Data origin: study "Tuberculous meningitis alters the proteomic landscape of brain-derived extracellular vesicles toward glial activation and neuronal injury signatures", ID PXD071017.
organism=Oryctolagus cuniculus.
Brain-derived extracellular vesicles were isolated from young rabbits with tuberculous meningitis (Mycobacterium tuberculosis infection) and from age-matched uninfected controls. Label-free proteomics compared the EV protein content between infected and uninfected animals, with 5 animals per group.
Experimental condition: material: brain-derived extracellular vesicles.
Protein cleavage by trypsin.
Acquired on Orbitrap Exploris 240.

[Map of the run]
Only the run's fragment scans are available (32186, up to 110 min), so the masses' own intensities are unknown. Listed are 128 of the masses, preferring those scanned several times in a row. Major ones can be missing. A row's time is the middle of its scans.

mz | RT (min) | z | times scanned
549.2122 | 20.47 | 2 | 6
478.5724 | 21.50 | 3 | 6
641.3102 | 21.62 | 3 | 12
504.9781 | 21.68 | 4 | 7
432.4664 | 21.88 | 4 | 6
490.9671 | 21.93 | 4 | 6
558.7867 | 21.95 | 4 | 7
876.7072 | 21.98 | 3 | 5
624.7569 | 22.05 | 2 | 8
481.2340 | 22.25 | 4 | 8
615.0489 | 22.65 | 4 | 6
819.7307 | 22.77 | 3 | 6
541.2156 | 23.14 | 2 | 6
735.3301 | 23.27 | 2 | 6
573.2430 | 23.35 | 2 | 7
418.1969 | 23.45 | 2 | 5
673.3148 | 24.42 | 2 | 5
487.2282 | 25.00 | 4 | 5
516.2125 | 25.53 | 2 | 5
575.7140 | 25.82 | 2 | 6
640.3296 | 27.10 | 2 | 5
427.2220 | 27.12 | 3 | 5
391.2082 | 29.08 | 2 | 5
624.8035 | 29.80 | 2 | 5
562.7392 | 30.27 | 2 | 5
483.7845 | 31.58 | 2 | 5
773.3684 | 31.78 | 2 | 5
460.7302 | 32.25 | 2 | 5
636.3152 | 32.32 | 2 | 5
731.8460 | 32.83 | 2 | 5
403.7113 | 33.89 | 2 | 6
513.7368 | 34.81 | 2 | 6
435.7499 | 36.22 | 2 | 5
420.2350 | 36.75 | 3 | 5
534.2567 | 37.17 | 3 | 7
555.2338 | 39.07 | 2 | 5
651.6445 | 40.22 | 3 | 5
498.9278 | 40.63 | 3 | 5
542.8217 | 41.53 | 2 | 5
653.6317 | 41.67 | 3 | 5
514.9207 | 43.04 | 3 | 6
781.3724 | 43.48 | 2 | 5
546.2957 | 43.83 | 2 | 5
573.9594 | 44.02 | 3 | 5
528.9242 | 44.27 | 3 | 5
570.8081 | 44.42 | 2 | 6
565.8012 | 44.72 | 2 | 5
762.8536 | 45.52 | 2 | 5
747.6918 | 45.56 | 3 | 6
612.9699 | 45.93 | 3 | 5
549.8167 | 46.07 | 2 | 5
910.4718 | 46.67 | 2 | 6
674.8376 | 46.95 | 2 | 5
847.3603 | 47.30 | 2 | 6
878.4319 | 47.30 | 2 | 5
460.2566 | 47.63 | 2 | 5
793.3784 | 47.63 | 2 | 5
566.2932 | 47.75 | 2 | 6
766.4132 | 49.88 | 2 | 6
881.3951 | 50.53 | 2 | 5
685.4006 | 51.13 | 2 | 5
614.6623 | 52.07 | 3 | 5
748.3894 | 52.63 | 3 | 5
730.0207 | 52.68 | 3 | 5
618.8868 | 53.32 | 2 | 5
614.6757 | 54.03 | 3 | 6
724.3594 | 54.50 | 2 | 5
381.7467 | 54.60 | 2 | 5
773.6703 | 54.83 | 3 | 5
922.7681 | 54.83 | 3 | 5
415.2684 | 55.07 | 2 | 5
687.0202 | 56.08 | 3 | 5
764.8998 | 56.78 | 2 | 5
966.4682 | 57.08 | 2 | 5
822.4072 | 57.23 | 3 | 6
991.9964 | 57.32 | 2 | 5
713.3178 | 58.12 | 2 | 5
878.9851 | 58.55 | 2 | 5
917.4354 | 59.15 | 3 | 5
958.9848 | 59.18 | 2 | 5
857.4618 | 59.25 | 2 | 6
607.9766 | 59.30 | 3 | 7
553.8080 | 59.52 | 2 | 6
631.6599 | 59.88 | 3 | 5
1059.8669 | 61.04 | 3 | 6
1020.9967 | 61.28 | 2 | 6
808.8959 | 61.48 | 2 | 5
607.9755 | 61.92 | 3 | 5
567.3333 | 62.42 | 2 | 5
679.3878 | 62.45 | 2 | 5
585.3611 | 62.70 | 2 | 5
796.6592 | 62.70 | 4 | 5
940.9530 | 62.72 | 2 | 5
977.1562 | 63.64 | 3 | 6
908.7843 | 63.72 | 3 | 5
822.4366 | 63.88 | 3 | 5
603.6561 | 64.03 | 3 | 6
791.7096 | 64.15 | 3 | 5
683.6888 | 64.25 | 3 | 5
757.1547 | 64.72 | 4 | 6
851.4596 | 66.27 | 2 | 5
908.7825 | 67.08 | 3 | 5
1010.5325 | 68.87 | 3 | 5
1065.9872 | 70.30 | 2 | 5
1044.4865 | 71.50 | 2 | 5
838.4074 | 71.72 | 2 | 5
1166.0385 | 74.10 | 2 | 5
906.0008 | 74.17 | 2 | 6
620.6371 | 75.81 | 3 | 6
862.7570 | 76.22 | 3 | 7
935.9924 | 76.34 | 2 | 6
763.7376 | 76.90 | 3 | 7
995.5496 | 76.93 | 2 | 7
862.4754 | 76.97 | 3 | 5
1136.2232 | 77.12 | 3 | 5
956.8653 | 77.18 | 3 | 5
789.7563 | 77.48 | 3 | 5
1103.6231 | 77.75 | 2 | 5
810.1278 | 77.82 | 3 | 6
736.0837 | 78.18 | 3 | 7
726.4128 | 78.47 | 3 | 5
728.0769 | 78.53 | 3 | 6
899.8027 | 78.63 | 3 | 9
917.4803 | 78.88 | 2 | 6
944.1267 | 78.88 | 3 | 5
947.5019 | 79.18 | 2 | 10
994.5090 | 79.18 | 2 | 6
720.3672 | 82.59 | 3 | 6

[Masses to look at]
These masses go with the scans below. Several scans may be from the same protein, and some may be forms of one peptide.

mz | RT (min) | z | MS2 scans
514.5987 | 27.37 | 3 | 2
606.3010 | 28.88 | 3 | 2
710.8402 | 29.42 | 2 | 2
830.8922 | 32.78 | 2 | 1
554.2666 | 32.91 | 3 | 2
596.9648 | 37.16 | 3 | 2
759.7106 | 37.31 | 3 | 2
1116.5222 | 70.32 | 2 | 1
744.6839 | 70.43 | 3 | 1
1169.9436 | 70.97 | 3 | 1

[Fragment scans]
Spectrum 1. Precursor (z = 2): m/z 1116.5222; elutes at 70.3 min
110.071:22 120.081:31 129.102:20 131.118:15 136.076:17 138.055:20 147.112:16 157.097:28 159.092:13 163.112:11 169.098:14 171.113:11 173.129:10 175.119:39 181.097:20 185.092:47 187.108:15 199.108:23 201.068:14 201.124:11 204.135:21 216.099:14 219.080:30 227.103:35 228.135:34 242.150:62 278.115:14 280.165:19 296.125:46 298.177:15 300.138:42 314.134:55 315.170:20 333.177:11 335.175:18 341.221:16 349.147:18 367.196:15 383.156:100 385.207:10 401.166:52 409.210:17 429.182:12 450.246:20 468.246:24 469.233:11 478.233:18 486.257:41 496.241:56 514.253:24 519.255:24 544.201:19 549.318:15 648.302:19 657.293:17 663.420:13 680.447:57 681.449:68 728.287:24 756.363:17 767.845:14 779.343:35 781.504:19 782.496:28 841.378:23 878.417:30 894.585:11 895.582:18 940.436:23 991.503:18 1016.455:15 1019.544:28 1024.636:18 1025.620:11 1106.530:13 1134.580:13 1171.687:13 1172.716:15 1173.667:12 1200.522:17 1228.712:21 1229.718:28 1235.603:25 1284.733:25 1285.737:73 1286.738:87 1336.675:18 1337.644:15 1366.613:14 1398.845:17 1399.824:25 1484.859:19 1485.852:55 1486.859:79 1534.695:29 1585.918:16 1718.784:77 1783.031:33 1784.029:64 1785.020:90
Sequences that fit:
1. SPESLPSPAMEDIVMEWEGK (confidence 90%)
Peak labels:
m/z 147.112: y1
m/z 204.135: y2
m/z 333.177: y3
m/z 519.255: y4
m/z 648.302: y5
m/z 779.343: y6
m/z 878.417: y7
m/z 991.503: y8
m/z 1106.530: y9
m/z 1366.613: y11
m/z 1534.695: y13
m/z 767.845: y13^2
m/z 1718.784: y15
m/z 185.092: b2
m/z 314.134: b3
m/z 401.166: b4
m/z 514.253: b5
m/z 129.102: y1-18
m/z 187.108: y2-17
m/z 315.170: y3-18
m/z 296.125: b3-18
m/z 383.156: b4-18
m/z 496.241: b5-18
m/z 157.097: a2
m/z 486.257: a5
m/z 280.165: internal SLP-18
m/z 298.177: internal SLP
m/z 300.138: internal PAM
m/z 385.207: internal SLPS
m/z 429.182: internal PAME
m/z 657.293: internal PAMEDI
m/z 159.092: imm(W)

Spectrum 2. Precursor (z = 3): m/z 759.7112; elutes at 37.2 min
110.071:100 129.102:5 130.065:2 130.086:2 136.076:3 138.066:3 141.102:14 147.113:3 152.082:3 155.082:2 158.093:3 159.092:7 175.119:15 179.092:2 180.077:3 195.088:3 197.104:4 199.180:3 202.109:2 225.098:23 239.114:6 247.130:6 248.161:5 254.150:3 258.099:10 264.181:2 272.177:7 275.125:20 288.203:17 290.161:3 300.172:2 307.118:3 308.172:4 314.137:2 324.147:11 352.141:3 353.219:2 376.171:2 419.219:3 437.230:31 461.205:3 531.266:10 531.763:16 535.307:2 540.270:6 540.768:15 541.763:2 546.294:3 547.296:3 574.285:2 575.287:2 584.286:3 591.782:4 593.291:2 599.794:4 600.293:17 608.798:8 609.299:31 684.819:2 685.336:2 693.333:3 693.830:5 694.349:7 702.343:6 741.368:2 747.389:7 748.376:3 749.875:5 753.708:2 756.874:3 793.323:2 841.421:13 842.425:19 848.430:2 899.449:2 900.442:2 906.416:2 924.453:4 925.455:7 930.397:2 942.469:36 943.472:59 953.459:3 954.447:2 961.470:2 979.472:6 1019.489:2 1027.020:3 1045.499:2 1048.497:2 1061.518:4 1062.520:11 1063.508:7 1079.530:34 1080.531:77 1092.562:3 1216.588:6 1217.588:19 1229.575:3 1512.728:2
Sequences that fit:
1. HSPGVVTSPGEHIMTPDSSITK (confidence 99%)
Peak labels:
m/z 147.113: y1
m/z 248.161: y2
m/z 535.307: y5
m/z 747.389: y7
m/z 848.430: y8
m/z 979.472: y9
m/z 1092.562: y10
m/z 1512.728: y14
m/z 756.874: y14^2
m/z 900.442: y17^2
m/z 1027.020: y20^2
m/z 225.098: b2
m/z 1048.497: b11
m/z 593.291: b12^2
m/z 129.102: y1-18
m/z 130.086: y1-17
m/z 961.470: y9-18
m/z 1061.518: y21-18^2
m/z 584.286: b12-18^2
m/z 906.416: b18-18^2
m/z 197.104: a2
m/z 753.708: prec-18^3
m/z 254.150: internal PGV
m/z 314.137: internal TPD
m/z 353.219: internal PGVV
m/z 110.071: imm(H)

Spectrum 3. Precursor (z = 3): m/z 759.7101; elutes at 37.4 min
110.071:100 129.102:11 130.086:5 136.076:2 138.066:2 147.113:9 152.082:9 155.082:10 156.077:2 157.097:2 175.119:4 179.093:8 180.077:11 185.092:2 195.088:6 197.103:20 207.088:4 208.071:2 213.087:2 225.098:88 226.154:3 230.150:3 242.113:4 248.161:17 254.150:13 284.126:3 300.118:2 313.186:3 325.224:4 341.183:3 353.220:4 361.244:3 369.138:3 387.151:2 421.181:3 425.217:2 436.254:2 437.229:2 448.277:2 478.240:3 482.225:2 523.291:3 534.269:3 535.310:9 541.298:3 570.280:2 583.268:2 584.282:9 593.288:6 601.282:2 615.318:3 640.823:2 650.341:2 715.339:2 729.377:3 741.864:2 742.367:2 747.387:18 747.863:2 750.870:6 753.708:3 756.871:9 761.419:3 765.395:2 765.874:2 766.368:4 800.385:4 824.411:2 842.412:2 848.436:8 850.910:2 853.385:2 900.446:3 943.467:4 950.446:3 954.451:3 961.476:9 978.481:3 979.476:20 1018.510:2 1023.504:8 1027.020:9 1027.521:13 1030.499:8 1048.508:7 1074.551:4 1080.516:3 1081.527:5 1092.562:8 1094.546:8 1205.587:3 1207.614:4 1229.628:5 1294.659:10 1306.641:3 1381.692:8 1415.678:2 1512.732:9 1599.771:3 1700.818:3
Same precursor as scan 2 and at about the same time. Shared peaks include that scan's y7, y8, y9, y10, y14, y14^2, y17^2 and y20^2.
Sequences that fit:
1. HSPGVVTSPGEHIMTPDSSITK (confidence 99%)
Peak labels:
m/z 147.113: y1
m/z 248.161: y2
m/z 361.244: y3
m/z 448.277: y4
m/z 535.310: y5
m/z 650.341: y6
m/z 747.387: y7
m/z 848.436: y8
m/z 979.476: y9
m/z 1092.562: y10
m/z 1229.628: y11
m/z 615.318: y11^2
m/z 1415.678: y13
m/z 1512.732: y14
m/z 756.871: y14^2
m/z 1599.771: y15
m/z 800.385: y15^2
m/z 1700.818: y16
m/z 850.910: y16^2
m/z 900.446: y17^2
m/z 978.481: y19^2
m/z 1027.020: y20^2
m/z 225.098: b2
m/z 478.240: b5
m/z 765.395: b8
m/z 1048.508: b11
m/z 593.288: b12^2
m/z 765.874: b15^2
m/z 129.102: y1-18
m/z 130.086: y1-17
m/z 230.150: y2-18
m/z 729.377: y7-18
m/z 961.476: y9-18
m/z 1074.551: y10-18
m/z 747.863: y14-18^2
m/z 1018.510: y20-17^2
m/z 207.088: b2-18
m/z 1030.499: b11-18
m/z 584.282: b12-18^2
m/z 640.823: b13-18^2
m/z 197.103: a2
m/z 753.708: prec-18^3
m/z 155.082: internal PG
m/z 157.097: internal GV
m/z 185.092: internal SP
m/z 213.087: internal PD
m/z 242.113: internal SPG
m/z 254.150: internal PGV
m/z 284.126: internal PGE
m/z 300.118: internal PDS
m/z 341.183: internal SPGV
m/z 353.220: internal PGVV
m/z 387.151: internal PDSS
m/z 421.181: internal PGEH
m/z 534.269: internal PGEHI
m/z 541.298: internal PGVVTS
m/z 601.282: internal PDSSIT
m/z 110.071: imm(H)
m/z 1027.521: y20^2 13C
Probably mixed in: HSSLAGC[+57.0215]QIINYR (2+), giving y1 175.119, b4 425.217, b9 954.451, y8 1023.504, y9 1094.546, y11 1294.659, y12 1381.692

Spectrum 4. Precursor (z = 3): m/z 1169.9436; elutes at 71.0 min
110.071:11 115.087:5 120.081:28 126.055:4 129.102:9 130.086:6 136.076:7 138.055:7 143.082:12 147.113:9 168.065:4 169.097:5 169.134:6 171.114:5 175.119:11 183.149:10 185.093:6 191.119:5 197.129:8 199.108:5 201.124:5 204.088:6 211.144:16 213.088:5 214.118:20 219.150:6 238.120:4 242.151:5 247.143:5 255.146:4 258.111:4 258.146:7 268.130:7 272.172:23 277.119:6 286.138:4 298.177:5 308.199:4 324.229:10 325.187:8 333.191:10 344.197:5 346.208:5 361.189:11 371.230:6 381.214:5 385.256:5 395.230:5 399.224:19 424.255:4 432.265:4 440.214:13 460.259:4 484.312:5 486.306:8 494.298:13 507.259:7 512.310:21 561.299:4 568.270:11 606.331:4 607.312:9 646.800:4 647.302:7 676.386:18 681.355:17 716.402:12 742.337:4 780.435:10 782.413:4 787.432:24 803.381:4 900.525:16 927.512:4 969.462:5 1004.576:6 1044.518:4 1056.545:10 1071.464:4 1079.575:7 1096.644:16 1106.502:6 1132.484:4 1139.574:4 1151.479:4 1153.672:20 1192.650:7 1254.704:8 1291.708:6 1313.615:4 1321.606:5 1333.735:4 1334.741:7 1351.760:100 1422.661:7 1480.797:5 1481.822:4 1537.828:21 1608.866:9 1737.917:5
Sequences that fit:
1. TSPLLPVQDGAIVFETTEAGEPTGPVLATETLPR with an M+1 precursor (confidence 98%)
Peak labels:
m/z 175.119: y1
m/z 272.172: y2
m/z 385.256: y3
m/z 486.306: y4
m/z 716.402: y6
m/z 787.432: y7
m/z 900.525: y8
m/z 1096.644: y10
m/z 1153.672: y11
m/z 1254.704: y12
m/z 1351.760: y13
m/z 676.386: y13^2
m/z 1480.797: y14
m/z 1537.828: y15
m/z 1608.866: y16
m/z 1737.917: y17
m/z 286.138: b3
m/z 399.224: b4
m/z 512.310: b5
m/z 1079.575: b11
m/z 1192.650: b12
m/z 1291.708: b13
m/z 255.146: y2-17
m/z 1333.735: y13-18
m/z 1334.741: y13-17
m/z 268.130: b3-18
m/z 381.214: b4-18
m/z 494.298: b5-18
m/z 258.146: a3
m/z 371.230: a4
m/z 484.312: a5
m/z 169.134: internal PV-28
m/z 171.114: internal PT-28
m/z 183.149: internal PL-28
m/z 185.093: internal SP
m/z 197.129: internal PV
m/z 199.108: internal PT
m/z 211.144: internal PL
m/z 219.150: internal VF-28
m/z 242.151: internal GAI
m/z 247.143: internal VF
m/z 258.111: internal EAG
m/z 277.119: internal FE
m/z 298.177: internal SPL
m/z 324.229: internal PLL
m/z 325.187: internal PVQ
m/z 440.214: internal PVQD
m/z 568.270: internal PVQDGA
m/z 120.081: imm(F)

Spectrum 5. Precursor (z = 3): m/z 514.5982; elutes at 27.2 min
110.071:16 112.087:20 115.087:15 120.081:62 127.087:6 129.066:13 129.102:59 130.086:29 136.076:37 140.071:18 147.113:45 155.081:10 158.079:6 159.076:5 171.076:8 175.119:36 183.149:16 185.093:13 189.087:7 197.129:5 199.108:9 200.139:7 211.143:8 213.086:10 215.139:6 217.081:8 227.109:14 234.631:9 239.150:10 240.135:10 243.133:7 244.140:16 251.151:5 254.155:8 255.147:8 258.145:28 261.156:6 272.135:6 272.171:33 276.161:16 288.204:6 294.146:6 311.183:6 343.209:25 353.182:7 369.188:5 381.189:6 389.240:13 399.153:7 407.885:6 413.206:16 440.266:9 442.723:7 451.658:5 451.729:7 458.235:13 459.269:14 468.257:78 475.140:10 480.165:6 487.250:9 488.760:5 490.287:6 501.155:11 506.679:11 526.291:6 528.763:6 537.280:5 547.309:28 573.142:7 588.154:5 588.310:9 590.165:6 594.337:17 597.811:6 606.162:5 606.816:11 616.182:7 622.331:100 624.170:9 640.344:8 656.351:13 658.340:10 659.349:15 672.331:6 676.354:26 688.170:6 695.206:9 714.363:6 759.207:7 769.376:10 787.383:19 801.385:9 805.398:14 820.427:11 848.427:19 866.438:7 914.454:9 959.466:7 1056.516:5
Sequences that fit:
1. ETVRPGPEEGTLEK (confidence 99%)
Peak labels:
m/z 147.113: y1
m/z 389.240: y3
m/z 490.287: y4
m/z 547.309: y5
m/z 676.354: y6
m/z 805.398: y7
m/z 451.729: y8^2
m/z 959.466: y9
m/z 1056.516: y10
m/z 528.763: y10^2
m/z 606.816: y11^2
m/z 656.351: y12^2
m/z 640.344: b6
m/z 866.438: b8
m/z 129.102: y1-18
m/z 130.086: y1-17
m/z 258.145: y2-18
m/z 658.340: y6-18
m/z 787.383: y7-18
m/z 442.723: y8-18^2
m/z 597.811: y11-18^2
m/z 213.086: b2-18
m/z 468.257: b4-18
m/z 234.631: b4-18^2
m/z 622.331: b6-18
m/z 848.427: b8-18
m/z 311.183: internal RPG
m/z 112.087: imm(R-17)

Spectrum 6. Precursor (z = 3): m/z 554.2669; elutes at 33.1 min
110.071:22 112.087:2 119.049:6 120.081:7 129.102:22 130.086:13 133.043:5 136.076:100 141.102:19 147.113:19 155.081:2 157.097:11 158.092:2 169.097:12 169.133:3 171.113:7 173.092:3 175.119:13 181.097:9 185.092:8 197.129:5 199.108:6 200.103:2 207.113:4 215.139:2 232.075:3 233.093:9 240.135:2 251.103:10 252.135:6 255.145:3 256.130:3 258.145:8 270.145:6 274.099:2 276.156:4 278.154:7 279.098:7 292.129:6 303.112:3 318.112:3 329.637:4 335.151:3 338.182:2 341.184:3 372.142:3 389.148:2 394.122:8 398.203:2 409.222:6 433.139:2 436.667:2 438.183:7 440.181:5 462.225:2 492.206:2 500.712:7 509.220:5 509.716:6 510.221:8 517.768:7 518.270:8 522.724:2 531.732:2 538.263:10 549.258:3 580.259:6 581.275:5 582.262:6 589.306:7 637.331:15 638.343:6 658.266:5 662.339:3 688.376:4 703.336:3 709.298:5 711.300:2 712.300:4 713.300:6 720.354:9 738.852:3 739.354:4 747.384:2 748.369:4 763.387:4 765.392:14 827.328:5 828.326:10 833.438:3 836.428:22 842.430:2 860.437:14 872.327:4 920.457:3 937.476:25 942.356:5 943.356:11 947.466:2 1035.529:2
Sequences that fit:
1. SPASSFSHPTLSGEEK (confidence 99%)
Peak labels:
m/z 147.113: y1
m/z 276.156: y2
m/z 462.225: y4
m/z 549.258: y5
m/z 662.339: y6
m/z 763.387: y7
m/z 860.437: y8
m/z 703.336: y13^2
m/z 738.852: y14^2
m/z 185.092: b2
m/z 256.130: b3
m/z 129.102: y1-18
m/z 130.086: y1-17
m/z 258.145: y2-18
m/z 842.430: y8-18
m/z 157.097: a2
m/z 110.071: imm(H)
m/z 120.081: imm(F)
m/z 739.354: y14^2 13C
Probably mixed in: APTAQVESFR (2+), giving b2 169.097, y1 175.119, b3 270.145, b4 341.184, y3 409.222, y4 538.263, y5 637.331, y6 765.392, y7 836.428, y8 937.476

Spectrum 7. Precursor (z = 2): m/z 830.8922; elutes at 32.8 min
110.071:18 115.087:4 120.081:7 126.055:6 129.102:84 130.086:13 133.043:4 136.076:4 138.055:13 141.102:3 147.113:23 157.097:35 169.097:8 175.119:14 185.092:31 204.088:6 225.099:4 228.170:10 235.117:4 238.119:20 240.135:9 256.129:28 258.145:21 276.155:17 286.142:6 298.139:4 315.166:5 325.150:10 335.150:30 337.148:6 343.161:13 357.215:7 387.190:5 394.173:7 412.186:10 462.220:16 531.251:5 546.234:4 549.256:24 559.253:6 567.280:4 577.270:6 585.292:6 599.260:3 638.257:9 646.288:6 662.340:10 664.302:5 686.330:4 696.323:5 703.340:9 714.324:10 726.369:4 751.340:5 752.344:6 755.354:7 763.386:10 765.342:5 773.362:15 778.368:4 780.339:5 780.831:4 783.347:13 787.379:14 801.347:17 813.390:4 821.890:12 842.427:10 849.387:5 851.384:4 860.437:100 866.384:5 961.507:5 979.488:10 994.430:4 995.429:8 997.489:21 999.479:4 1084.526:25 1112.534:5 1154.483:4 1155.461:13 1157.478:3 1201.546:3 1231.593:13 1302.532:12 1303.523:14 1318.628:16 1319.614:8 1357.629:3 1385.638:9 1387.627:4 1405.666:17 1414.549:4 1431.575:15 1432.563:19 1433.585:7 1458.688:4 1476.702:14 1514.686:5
The same neutral mass as scan 6, in a different charge state and at about the same time. Shared peaks include scan 6's y1, y2, y4, y5, y6, y7, y8 and y13^2.
Sequences that fit:
1. SPASSFSHPTLSGEEK (confidence 99%)
Peak labels:
m/z 147.113: y1
m/z 276.155: y2
m/z 462.220: y4
m/z 549.256: y5
m/z 662.340: y6
m/z 763.386: y7
m/z 860.437: y8
m/z 997.489: y9
m/z 1084.526: y10
m/z 1231.593: y11
m/z 1318.628: y12
m/z 1405.666: y13
m/z 703.340: y13^2
m/z 1476.702: y14
m/z 787.379: y15^2
m/z 185.092: b2
m/z 256.129: b3
m/z 343.161: b4
m/z 577.270: b6
m/z 664.302: b7
m/z 801.347: b8
m/z 1112.534: b11
m/z 1385.638: b14
m/z 1514.686: b15
m/z 129.102: y1-18
m/z 130.086: y1-17
m/z 258.145: y2-18
m/z 387.190: y3-18
m/z 531.251: y5-18
m/z 842.427: y8-18
m/z 979.488: y9-18
m/z 1458.688: y14-18
m/z 778.368: y15-18^2
m/z 238.119: b3-18
m/z 325.150: b4-18
m/z 412.186: b5-18
m/z 559.253: b6-18
m/z 646.288: b7-18
m/z 783.347: b8-18
m/z 157.097: a2
m/z 315.166: a4
m/z 773.362: a8
m/z 821.890: prec-18^2
m/z 141.102: internal PA-28
m/z 169.097: internal PA
m/z 225.099: internal SH
m/z 235.117: internal HP
m/z 585.292: internal PTLSGE
m/z 110.071: imm(H)
m/z 120.081: imm(F)
Probably mixed in: VKEFC[+57.0215]ENLSTDC[+57.0215]R (2+), giving y1 175.119, b2 228.170, y2 335.150, b3 357.215, y5 638.257, y6 751.340, y8 994.430

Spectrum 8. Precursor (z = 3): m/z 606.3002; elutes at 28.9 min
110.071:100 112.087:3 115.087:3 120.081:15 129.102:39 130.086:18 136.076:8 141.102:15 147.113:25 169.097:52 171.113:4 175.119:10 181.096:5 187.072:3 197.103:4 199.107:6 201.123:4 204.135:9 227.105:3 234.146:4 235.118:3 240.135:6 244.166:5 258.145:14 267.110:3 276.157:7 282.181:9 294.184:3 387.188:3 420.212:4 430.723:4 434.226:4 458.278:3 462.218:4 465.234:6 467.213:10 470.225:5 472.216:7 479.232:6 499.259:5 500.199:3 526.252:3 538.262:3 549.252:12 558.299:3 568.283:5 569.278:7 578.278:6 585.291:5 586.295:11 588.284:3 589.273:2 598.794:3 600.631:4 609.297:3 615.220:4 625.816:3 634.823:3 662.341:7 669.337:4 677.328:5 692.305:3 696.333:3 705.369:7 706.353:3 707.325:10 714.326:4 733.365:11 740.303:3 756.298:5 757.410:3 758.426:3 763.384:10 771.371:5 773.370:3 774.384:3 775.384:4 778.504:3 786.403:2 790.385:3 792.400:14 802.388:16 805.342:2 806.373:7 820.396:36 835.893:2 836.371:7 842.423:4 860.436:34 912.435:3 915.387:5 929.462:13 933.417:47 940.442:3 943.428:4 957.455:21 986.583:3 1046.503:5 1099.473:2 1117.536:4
Relative to scan 6, this peptide measures about 156.10 Da heavier. Recurring here: that scan's y1, y2, y4, y5, y6, y7 and y8.
Sequences that fit:
1. RSPASSFSHPTLSGEEK (confidence 99%)
Peak labels:
m/z 147.113: y1
m/z 276.157: y2
m/z 462.218: y4
m/z 549.252: y5
m/z 662.341: y6
m/z 763.384: y7
m/z 860.436: y8
m/z 430.723: y8^2
m/z 499.259: b5
m/z 586.295: b6
m/z 733.365: b7
m/z 820.396: b8
m/z 957.455: b9
m/z 479.232: b9^2
m/z 578.278: b11^2
m/z 634.823: b12^2
m/z 771.371: b15^2
m/z 835.893: b16^2
m/z 129.102: y1-18
m/z 130.086: y1-17
m/z 258.145: y2-18
m/z 387.188: y3-18
m/z 842.423: y8-18
m/z 568.283: b6-18
m/z 802.388: b8-18
m/z 470.225: b9-18^2
m/z 625.816: b12-18^2
m/z 669.337: b13-18^2
m/z 558.299: a6
m/z 705.369: a7
m/z 792.400: a8
m/z 929.462: a9
m/z 141.102: internal PA-28
m/z 169.097: internal PA
m/z 171.113: internal PT-28
m/z 181.096: internal PT-18
m/z 187.072: internal GE
m/z 199.107: internal PT
m/z 201.123: internal LS
m/z 235.118: internal HP
m/z 585.291: internal PTLSGE
m/z 110.071: imm(H)
m/z 112.087: imm(R-17)
m/z 120.081: imm(F)

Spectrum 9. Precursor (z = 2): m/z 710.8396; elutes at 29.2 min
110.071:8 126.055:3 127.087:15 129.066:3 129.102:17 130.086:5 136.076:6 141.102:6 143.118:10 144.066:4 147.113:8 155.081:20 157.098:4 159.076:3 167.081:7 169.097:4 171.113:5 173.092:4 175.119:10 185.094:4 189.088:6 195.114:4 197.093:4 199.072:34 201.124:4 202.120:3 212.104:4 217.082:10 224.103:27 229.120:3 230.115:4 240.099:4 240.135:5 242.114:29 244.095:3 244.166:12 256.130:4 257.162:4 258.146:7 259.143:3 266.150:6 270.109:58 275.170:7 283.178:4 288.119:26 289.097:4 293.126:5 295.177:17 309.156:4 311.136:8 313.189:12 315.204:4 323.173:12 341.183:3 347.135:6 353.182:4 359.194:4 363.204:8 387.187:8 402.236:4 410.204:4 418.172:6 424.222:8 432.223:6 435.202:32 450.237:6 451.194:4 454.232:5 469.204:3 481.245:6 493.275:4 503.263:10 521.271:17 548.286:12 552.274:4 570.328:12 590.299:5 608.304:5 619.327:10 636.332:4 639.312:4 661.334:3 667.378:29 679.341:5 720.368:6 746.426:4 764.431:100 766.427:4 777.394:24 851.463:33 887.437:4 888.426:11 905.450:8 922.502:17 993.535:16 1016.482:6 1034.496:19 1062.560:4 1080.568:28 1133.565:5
Sequences that fit:
1. DTAVEQGTAIC[+57.0215]QK (confidence 99%)
Peak labels:
m/z 147.113: y1
m/z 275.170: y2
m/z 435.202: y3
m/z 548.286: y4
m/z 619.327: y5
m/z 720.368: y6
m/z 777.394: y7
m/z 905.450: y8
m/z 1034.496: y9
m/z 1133.565: y10
m/z 217.082: b2
m/z 288.119: b3
m/z 387.187: b4
m/z 129.102: y1-18
m/z 130.086: y1-17
m/z 257.162: y2-18
m/z 258.146: y2-17
m/z 418.172: y3-17
m/z 887.437: y8-18
m/z 888.426: y8-17
m/z 1016.482: y9-18
m/z 199.072: b2-18
m/z 270.109: b3-18
m/z 189.088: a2
m/z 359.194: a4
m/z 212.104: internal GTA-18
m/z 230.115: internal GTA
Probably mixed in: GPSVSAASPPPASAPK (2+), giving b2 155.081, b3 242.114, y2 244.166, y3 315.204, b4 341.183, y4 402.236, y6 570.328, y7 667.378, y8 764.431, y9 851.463, y10 922.502, y11 993.535, y12 1080.568

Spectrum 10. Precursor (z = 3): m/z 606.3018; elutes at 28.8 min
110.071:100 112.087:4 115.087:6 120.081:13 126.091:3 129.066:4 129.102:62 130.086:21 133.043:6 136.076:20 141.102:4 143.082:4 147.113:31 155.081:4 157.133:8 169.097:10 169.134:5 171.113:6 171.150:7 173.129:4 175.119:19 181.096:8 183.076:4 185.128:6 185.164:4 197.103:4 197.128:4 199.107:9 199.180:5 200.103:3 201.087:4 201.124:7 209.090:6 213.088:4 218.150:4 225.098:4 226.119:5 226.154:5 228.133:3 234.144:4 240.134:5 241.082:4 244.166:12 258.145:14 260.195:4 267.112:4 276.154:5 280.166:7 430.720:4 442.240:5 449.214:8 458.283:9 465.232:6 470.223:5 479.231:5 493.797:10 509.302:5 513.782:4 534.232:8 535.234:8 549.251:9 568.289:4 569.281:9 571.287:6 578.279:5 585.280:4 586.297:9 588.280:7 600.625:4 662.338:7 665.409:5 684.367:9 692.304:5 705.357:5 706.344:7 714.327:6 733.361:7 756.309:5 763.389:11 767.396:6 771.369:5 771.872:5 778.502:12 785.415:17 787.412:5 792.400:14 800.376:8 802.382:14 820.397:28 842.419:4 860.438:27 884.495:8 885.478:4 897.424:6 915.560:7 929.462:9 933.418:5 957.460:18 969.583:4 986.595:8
Same precursor as scan 8 and at about the same time. Shared peaks include scan 8's b15^2, y1, y2, y5, y6, y7, y8 and y8^2.
Sequences that fit:
1. RSPASSFSHPTLSGEEK (confidence 99%)
Peak labels:
m/z 147.113: y1
m/z 276.154: y2
m/z 549.251: y5
m/z 662.338: y6
m/z 763.389: y7
m/z 860.438: y8
m/z 430.720: y8^2
m/z 586.297: b6
m/z 733.361: b7
m/z 820.397: b8
m/z 957.460: b9
m/z 479.231: b9^2
m/z 578.279: b11^2
m/z 771.369: b15^2
m/z 129.102: y1-18
m/z 130.086: y1-17
m/z 258.145: y2-18
m/z 842.419: y8-18
m/z 568.289: b6-18
m/z 802.382: b8-18
m/z 470.223: b9-18^2
m/z 569.281: b11-18^2
m/z 792.400: a8
m/z 929.462: a9
m/z 600.625: prec-17^3
m/z 110.071: imm(H)
m/z 112.087: imm(R-17)
m/z 120.081: imm(F)
m/z 771.872: b15^2 13C
Probably mixed in: EPVVTLEGHTK (2+), giving y4 442.240, y5 571.287, y6 684.367, y7 785.415

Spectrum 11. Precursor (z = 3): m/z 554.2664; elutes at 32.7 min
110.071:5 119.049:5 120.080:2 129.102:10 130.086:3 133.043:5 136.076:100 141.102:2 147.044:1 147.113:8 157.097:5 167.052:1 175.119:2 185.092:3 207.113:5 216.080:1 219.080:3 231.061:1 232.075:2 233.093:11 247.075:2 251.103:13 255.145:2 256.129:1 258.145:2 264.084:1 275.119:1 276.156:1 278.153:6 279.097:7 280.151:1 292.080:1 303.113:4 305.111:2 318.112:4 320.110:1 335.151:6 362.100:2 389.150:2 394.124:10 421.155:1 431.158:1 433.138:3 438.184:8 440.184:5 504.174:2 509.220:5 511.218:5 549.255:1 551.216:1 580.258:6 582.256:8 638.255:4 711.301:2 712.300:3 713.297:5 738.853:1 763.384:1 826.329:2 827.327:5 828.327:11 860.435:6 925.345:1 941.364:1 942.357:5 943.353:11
Same precursor as scan 6 and at about the same time. Shared peaks include scan 6's b2, b3, y1, y2, y5, y7, y8 and y14^2.
Sequences that fit:
1. SPASSFSHPTLSGEEK (confidence 90%)
Peak labels:
m/z 147.113: y1
m/z 276.156: y2
m/z 549.255: y5
m/z 763.384: y7
m/z 860.435: y8
m/z 738.853: y14^2
m/z 185.092: b2
m/z 256.129: b3
m/z 129.102: y1-18
m/z 130.086: y1-17
m/z 258.145: y2-18
m/z 157.097: a2
m/z 110.071: imm(H)
m/z 120.080: imm(F)
Probably mixed in: YDDMAAC[+57.0215]MK (2+), giving y2 278.153, b2 279.097, b3 394.124, y3 438.184, y4 509.220, y5 580.258, y6 711.301, y7 826.329

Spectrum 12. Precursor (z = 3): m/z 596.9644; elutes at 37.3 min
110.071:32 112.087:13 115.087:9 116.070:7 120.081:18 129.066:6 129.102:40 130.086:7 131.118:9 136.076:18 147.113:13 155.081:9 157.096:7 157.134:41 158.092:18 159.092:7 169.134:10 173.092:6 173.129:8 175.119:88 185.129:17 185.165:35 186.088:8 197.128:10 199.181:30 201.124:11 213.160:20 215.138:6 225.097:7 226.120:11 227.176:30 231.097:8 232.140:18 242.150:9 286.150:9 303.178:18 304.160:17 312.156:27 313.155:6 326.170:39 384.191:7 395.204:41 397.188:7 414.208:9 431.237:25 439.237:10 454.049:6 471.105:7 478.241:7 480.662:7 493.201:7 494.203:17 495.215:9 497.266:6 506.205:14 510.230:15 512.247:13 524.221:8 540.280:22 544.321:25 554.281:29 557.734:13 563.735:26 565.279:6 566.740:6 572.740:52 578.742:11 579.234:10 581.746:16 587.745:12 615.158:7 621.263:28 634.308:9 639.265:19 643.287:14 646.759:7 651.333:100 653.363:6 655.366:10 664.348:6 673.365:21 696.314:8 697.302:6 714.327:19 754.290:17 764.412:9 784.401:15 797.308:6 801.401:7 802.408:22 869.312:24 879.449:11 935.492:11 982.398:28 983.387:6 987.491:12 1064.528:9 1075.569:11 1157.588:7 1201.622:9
Sequences that fit:
1. SPQAQMAPVDIPGGHAGR (confidence 99%)
Peak labels:
m/z 175.119: y1
m/z 232.140: y2
m/z 303.178: y3
m/z 554.281: y6
m/z 651.333: y7
m/z 326.170: y7^2
m/z 764.412: y8
m/z 879.449: y9
m/z 1075.569: y11
m/z 313.155: b3
m/z 384.191: b4
m/z 512.247: b5
m/z 643.287: b6
m/z 714.327: b7
m/z 158.092: y1-17
m/z 286.150: y3-17
m/z 634.308: y7-17
m/z 495.215: b5-17
m/z 696.314: b7-18
m/z 697.302: b7-17
m/z 157.096: a2
m/z 312.156: internal PVD
m/z 110.071: imm(H)
m/z 112.087: imm(R-17)

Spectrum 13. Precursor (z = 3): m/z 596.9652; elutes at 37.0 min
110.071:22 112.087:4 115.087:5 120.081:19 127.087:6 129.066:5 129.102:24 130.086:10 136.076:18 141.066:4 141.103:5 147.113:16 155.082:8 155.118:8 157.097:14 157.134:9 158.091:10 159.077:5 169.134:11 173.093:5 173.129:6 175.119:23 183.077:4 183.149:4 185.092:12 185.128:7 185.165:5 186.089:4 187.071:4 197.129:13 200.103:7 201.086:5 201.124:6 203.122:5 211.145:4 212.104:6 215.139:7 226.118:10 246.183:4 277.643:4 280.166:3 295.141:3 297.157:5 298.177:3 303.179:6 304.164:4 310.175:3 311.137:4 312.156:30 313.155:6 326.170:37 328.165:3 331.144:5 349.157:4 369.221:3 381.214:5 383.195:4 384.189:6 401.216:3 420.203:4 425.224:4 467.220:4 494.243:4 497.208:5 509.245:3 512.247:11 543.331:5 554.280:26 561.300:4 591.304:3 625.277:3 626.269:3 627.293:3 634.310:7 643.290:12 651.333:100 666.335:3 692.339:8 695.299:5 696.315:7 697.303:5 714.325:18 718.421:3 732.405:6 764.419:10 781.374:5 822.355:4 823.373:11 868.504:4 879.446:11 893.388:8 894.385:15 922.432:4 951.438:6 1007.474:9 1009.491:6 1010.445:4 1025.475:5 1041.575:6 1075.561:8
The same precursor as scan 12 and at about the same time. Recurring here: that scan's y1, y3, y6, y7, y7^2, y8, y9 and y11.
Sequences that fit:
1. SPQAQMAPVDIPGGHAGR (confidence 99%)
Peak labels:
m/z 175.119: y1
m/z 303.179: y3
m/z 554.280: y6
m/z 277.643: y6^2
m/z 651.333: y7
m/z 326.170: y7^2
m/z 764.419: y8
m/z 879.446: y9
m/z 1075.561: y11
m/z 185.092: b2
m/z 313.155: b3
m/z 384.189: b4
m/z 512.247: b5
m/z 643.290: b6
m/z 714.325: b7
m/z 1025.475: b10
m/z 158.091: y1-17
m/z 634.310: y7-17
m/z 295.141: b3-18
m/z 625.277: b6-18
m/z 696.315: b7-18
m/z 697.303: b7-17
m/z 157.097: a2
m/z 127.087: internal PG-28
m/z 129.066: internal AG
m/z 155.082: internal PG
m/z 169.134: internal PV-28
m/z 183.149: internal IP-28
m/z 197.129: internal PV
m/z 200.103: internal QA
m/z 211.145: internal IP
m/z 212.104: internal PGG
m/z 226.118: internal PQ
m/z 297.157: internal PQA
m/z 312.156: internal PVD
m/z 331.144: internal AQM
m/z 383.195: internal APVD
m/z 420.203: internal PGGHA
m/z 627.293: internal PQAQMA
m/z 110.071: imm(H)
m/z 112.087: imm(R-17)

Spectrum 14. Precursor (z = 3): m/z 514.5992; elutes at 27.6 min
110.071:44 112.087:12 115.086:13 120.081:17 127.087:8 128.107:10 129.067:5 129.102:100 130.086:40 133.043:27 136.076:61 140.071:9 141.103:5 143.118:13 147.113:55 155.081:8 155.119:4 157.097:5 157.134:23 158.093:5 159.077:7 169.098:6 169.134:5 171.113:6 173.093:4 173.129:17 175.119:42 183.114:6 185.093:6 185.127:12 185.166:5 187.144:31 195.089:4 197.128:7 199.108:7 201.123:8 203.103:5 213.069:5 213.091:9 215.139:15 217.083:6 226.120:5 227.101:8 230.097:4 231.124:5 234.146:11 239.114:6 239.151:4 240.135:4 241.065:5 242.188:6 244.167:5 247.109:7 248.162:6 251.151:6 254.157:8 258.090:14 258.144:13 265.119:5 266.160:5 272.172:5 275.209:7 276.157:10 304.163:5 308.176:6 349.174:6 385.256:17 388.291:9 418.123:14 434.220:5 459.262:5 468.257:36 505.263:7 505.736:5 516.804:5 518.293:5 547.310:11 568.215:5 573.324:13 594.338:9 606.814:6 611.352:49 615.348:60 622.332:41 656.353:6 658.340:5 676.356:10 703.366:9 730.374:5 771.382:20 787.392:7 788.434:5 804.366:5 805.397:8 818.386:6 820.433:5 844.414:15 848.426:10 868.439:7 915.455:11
Same precursor as scan 5 and at about the same time. Recurring here: that scan's y1, y5, y6, y7, y11^2 and y12^2.
Sequences that fit:
1. ETVRPGPEEGTLEK (confidence 99%)
Peak labels:
m/z 147.113: y1
m/z 276.157: y2
m/z 547.310: y5
m/z 676.356: y6
m/z 805.397: y7
m/z 606.814: y11^2
m/z 656.353: y12^2
m/z 129.102: y1-18
m/z 130.086: y1-17
m/z 258.144: y2-18
m/z 658.340: y6-18
m/z 787.392: y7-18
m/z 213.091: b2-18
m/z 468.257: b4-18
m/z 622.332: b6-18
m/z 848.426: b8-18
m/z 203.103: a2
m/z 112.087: imm(R-17)

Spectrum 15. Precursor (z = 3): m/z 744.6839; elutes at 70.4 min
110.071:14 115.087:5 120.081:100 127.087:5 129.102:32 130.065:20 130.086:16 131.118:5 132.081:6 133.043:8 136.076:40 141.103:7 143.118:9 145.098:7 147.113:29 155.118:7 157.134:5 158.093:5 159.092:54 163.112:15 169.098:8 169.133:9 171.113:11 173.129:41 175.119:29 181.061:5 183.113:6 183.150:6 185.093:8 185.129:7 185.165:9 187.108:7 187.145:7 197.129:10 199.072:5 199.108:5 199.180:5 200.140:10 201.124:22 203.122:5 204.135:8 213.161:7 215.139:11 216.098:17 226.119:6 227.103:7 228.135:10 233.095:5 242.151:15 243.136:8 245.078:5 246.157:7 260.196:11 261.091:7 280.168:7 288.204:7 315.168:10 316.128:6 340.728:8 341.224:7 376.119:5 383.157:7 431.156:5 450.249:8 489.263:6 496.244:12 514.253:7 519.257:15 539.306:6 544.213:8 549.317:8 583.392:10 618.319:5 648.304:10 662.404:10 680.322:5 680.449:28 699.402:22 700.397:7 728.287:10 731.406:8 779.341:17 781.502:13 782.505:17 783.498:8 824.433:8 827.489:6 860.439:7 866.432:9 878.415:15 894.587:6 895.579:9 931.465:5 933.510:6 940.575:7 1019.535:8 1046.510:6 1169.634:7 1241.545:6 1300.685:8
Same neutral mass as scan 1, in a different charge state and at about the same time. Recurring here: scan 1's b2, b5, y1, y2, y4, y5, y6 and y7.
Sequences that fit:
1. SPESLPSPAMEDIVMEWEGK (confidence 90%)
Peak labels:
m/z 147.113: y1
m/z 204.135: y2
m/z 519.257: y4
m/z 648.304: y5
m/z 779.341: y6
m/z 878.415: y7
m/z 496.244: y8^2
m/z 185.093: b2
m/z 514.253: b5
m/z 866.432: b9
m/z 1241.545: b12
m/z 129.102: y1-18
m/z 130.086: y1-17
m/z 187.108: y2-17
m/z 315.168: y3-18
m/z 383.157: b4-18
m/z 680.322: b7-18
m/z 376.119: internal MED
m/z 544.213: internal PAMED
m/z 159.092: imm(W)

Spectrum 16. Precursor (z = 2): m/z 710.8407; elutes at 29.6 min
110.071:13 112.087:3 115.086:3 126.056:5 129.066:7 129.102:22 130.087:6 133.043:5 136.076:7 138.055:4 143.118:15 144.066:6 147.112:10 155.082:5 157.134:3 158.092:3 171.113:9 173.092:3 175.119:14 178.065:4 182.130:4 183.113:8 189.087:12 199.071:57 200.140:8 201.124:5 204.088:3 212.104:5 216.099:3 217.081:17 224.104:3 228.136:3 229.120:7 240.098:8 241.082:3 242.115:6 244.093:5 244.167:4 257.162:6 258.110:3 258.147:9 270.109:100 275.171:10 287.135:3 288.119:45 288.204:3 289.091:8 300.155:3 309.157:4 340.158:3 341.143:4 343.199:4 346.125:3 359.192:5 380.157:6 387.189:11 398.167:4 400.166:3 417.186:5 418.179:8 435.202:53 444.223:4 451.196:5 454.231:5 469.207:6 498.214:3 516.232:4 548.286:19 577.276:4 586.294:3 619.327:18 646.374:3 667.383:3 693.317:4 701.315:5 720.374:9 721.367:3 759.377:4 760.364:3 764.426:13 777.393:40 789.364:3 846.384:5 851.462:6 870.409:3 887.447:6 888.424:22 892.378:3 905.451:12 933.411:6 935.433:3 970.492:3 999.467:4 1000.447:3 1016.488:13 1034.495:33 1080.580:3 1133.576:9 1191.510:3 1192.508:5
The same precursor as scan 9 and at about the same time. Recurring here: that scan's y3, y4, y5, y6, y7, y8, y9 and y10.
Sequences that fit:
1. DTAVEQGTAIC[+57.0215]QK (confidence 99%)
Peak labels:
m/z 147.112: y1
m/z 275.171: y2
m/z 435.202: y3
m/z 548.286: y4
m/z 619.327: y5
m/z 720.374: y6
m/z 777.393: y7
m/z 905.451: y8
m/z 1034.495: y9
m/z 1133.576: y10
m/z 217.081: b2
m/z 288.119: b3
m/z 387.189: b4
m/z 516.232: b5
m/z 701.315: b7
m/z 129.102: y1-18
m/z 130.087: y1-17
m/z 257.162: y2-18
m/z 258.147: y2-17
m/z 418.179: y3-17
m/z 759.377: y7-18
m/z 760.364: y7-17
m/z 887.447: y8-18
m/z 888.424: y8-17
m/z 444.223: y8-18^2
m/z 1016.488: y9-18
m/z 199.071: b2-18
m/z 270.109: b3-18
m/z 498.214: b5-18
m/z 189.087: a2
m/z 359.192: a4
m/z 143.118: internal AV-28
m/z 171.113: internal AV
m/z 173.092: internal TA
m/z 201.124: internal VE-28
m/z 229.120: internal VE
m/z 240.098: internal EQ-18
m/z 258.110: internal EQ
m/z 287.135: internal QGT
m/z 300.155: internal AVE
m/z 343.199: internal GTAI
m/z 133.043: imm(C(cam))
Probably mixed in: GPSVSAASPPPASAPK (2+), giving b2 155.082, b3 242.115, y2 244.167, y7 667.383, y8 764.426, y9 851.462

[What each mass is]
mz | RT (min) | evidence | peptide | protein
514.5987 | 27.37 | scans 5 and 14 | ETVRPGPEEGTLEK | MAP1A
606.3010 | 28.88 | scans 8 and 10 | RSPASSFSHPTLSGEEK | MAP1A
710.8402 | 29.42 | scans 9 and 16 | DTAVEQGTAIC[+57.0215]QK | MAP1A
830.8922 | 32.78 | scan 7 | SPASSFSHPTLSGEEK | MAP1A
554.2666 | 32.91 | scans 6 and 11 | SPASSFSHPTLSGEEK | MAP1A
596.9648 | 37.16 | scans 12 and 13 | SPQAQMAPVDIPGGHAGR | MAP1A
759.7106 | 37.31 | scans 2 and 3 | HSPGVVTSPGEHIMTPDSSITK | MAP1A
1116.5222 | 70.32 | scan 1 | SPESLPSPAMEDIVMEWEGK | MAP1A
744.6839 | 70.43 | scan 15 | SPESLPSPAMEDIVMEWEGK | MAP1A
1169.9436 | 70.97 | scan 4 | TSPLLPVQDGAIVFETTEAGEPTGPVLATETLPR with an M+1 precursor | MAP1A

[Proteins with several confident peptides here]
- Scans 1, 2, 3, 4, 5, 6, 7, 8, 9, 10, 11, 12, 13, 14, 15 and 16: 8 peptides of Microtubule associated protein 1A (MAP1A, G1SNP7). These scans cover residues 1038-1051, 1060-1111, 1273-1331 and 1365-1377 of its 2793 residues.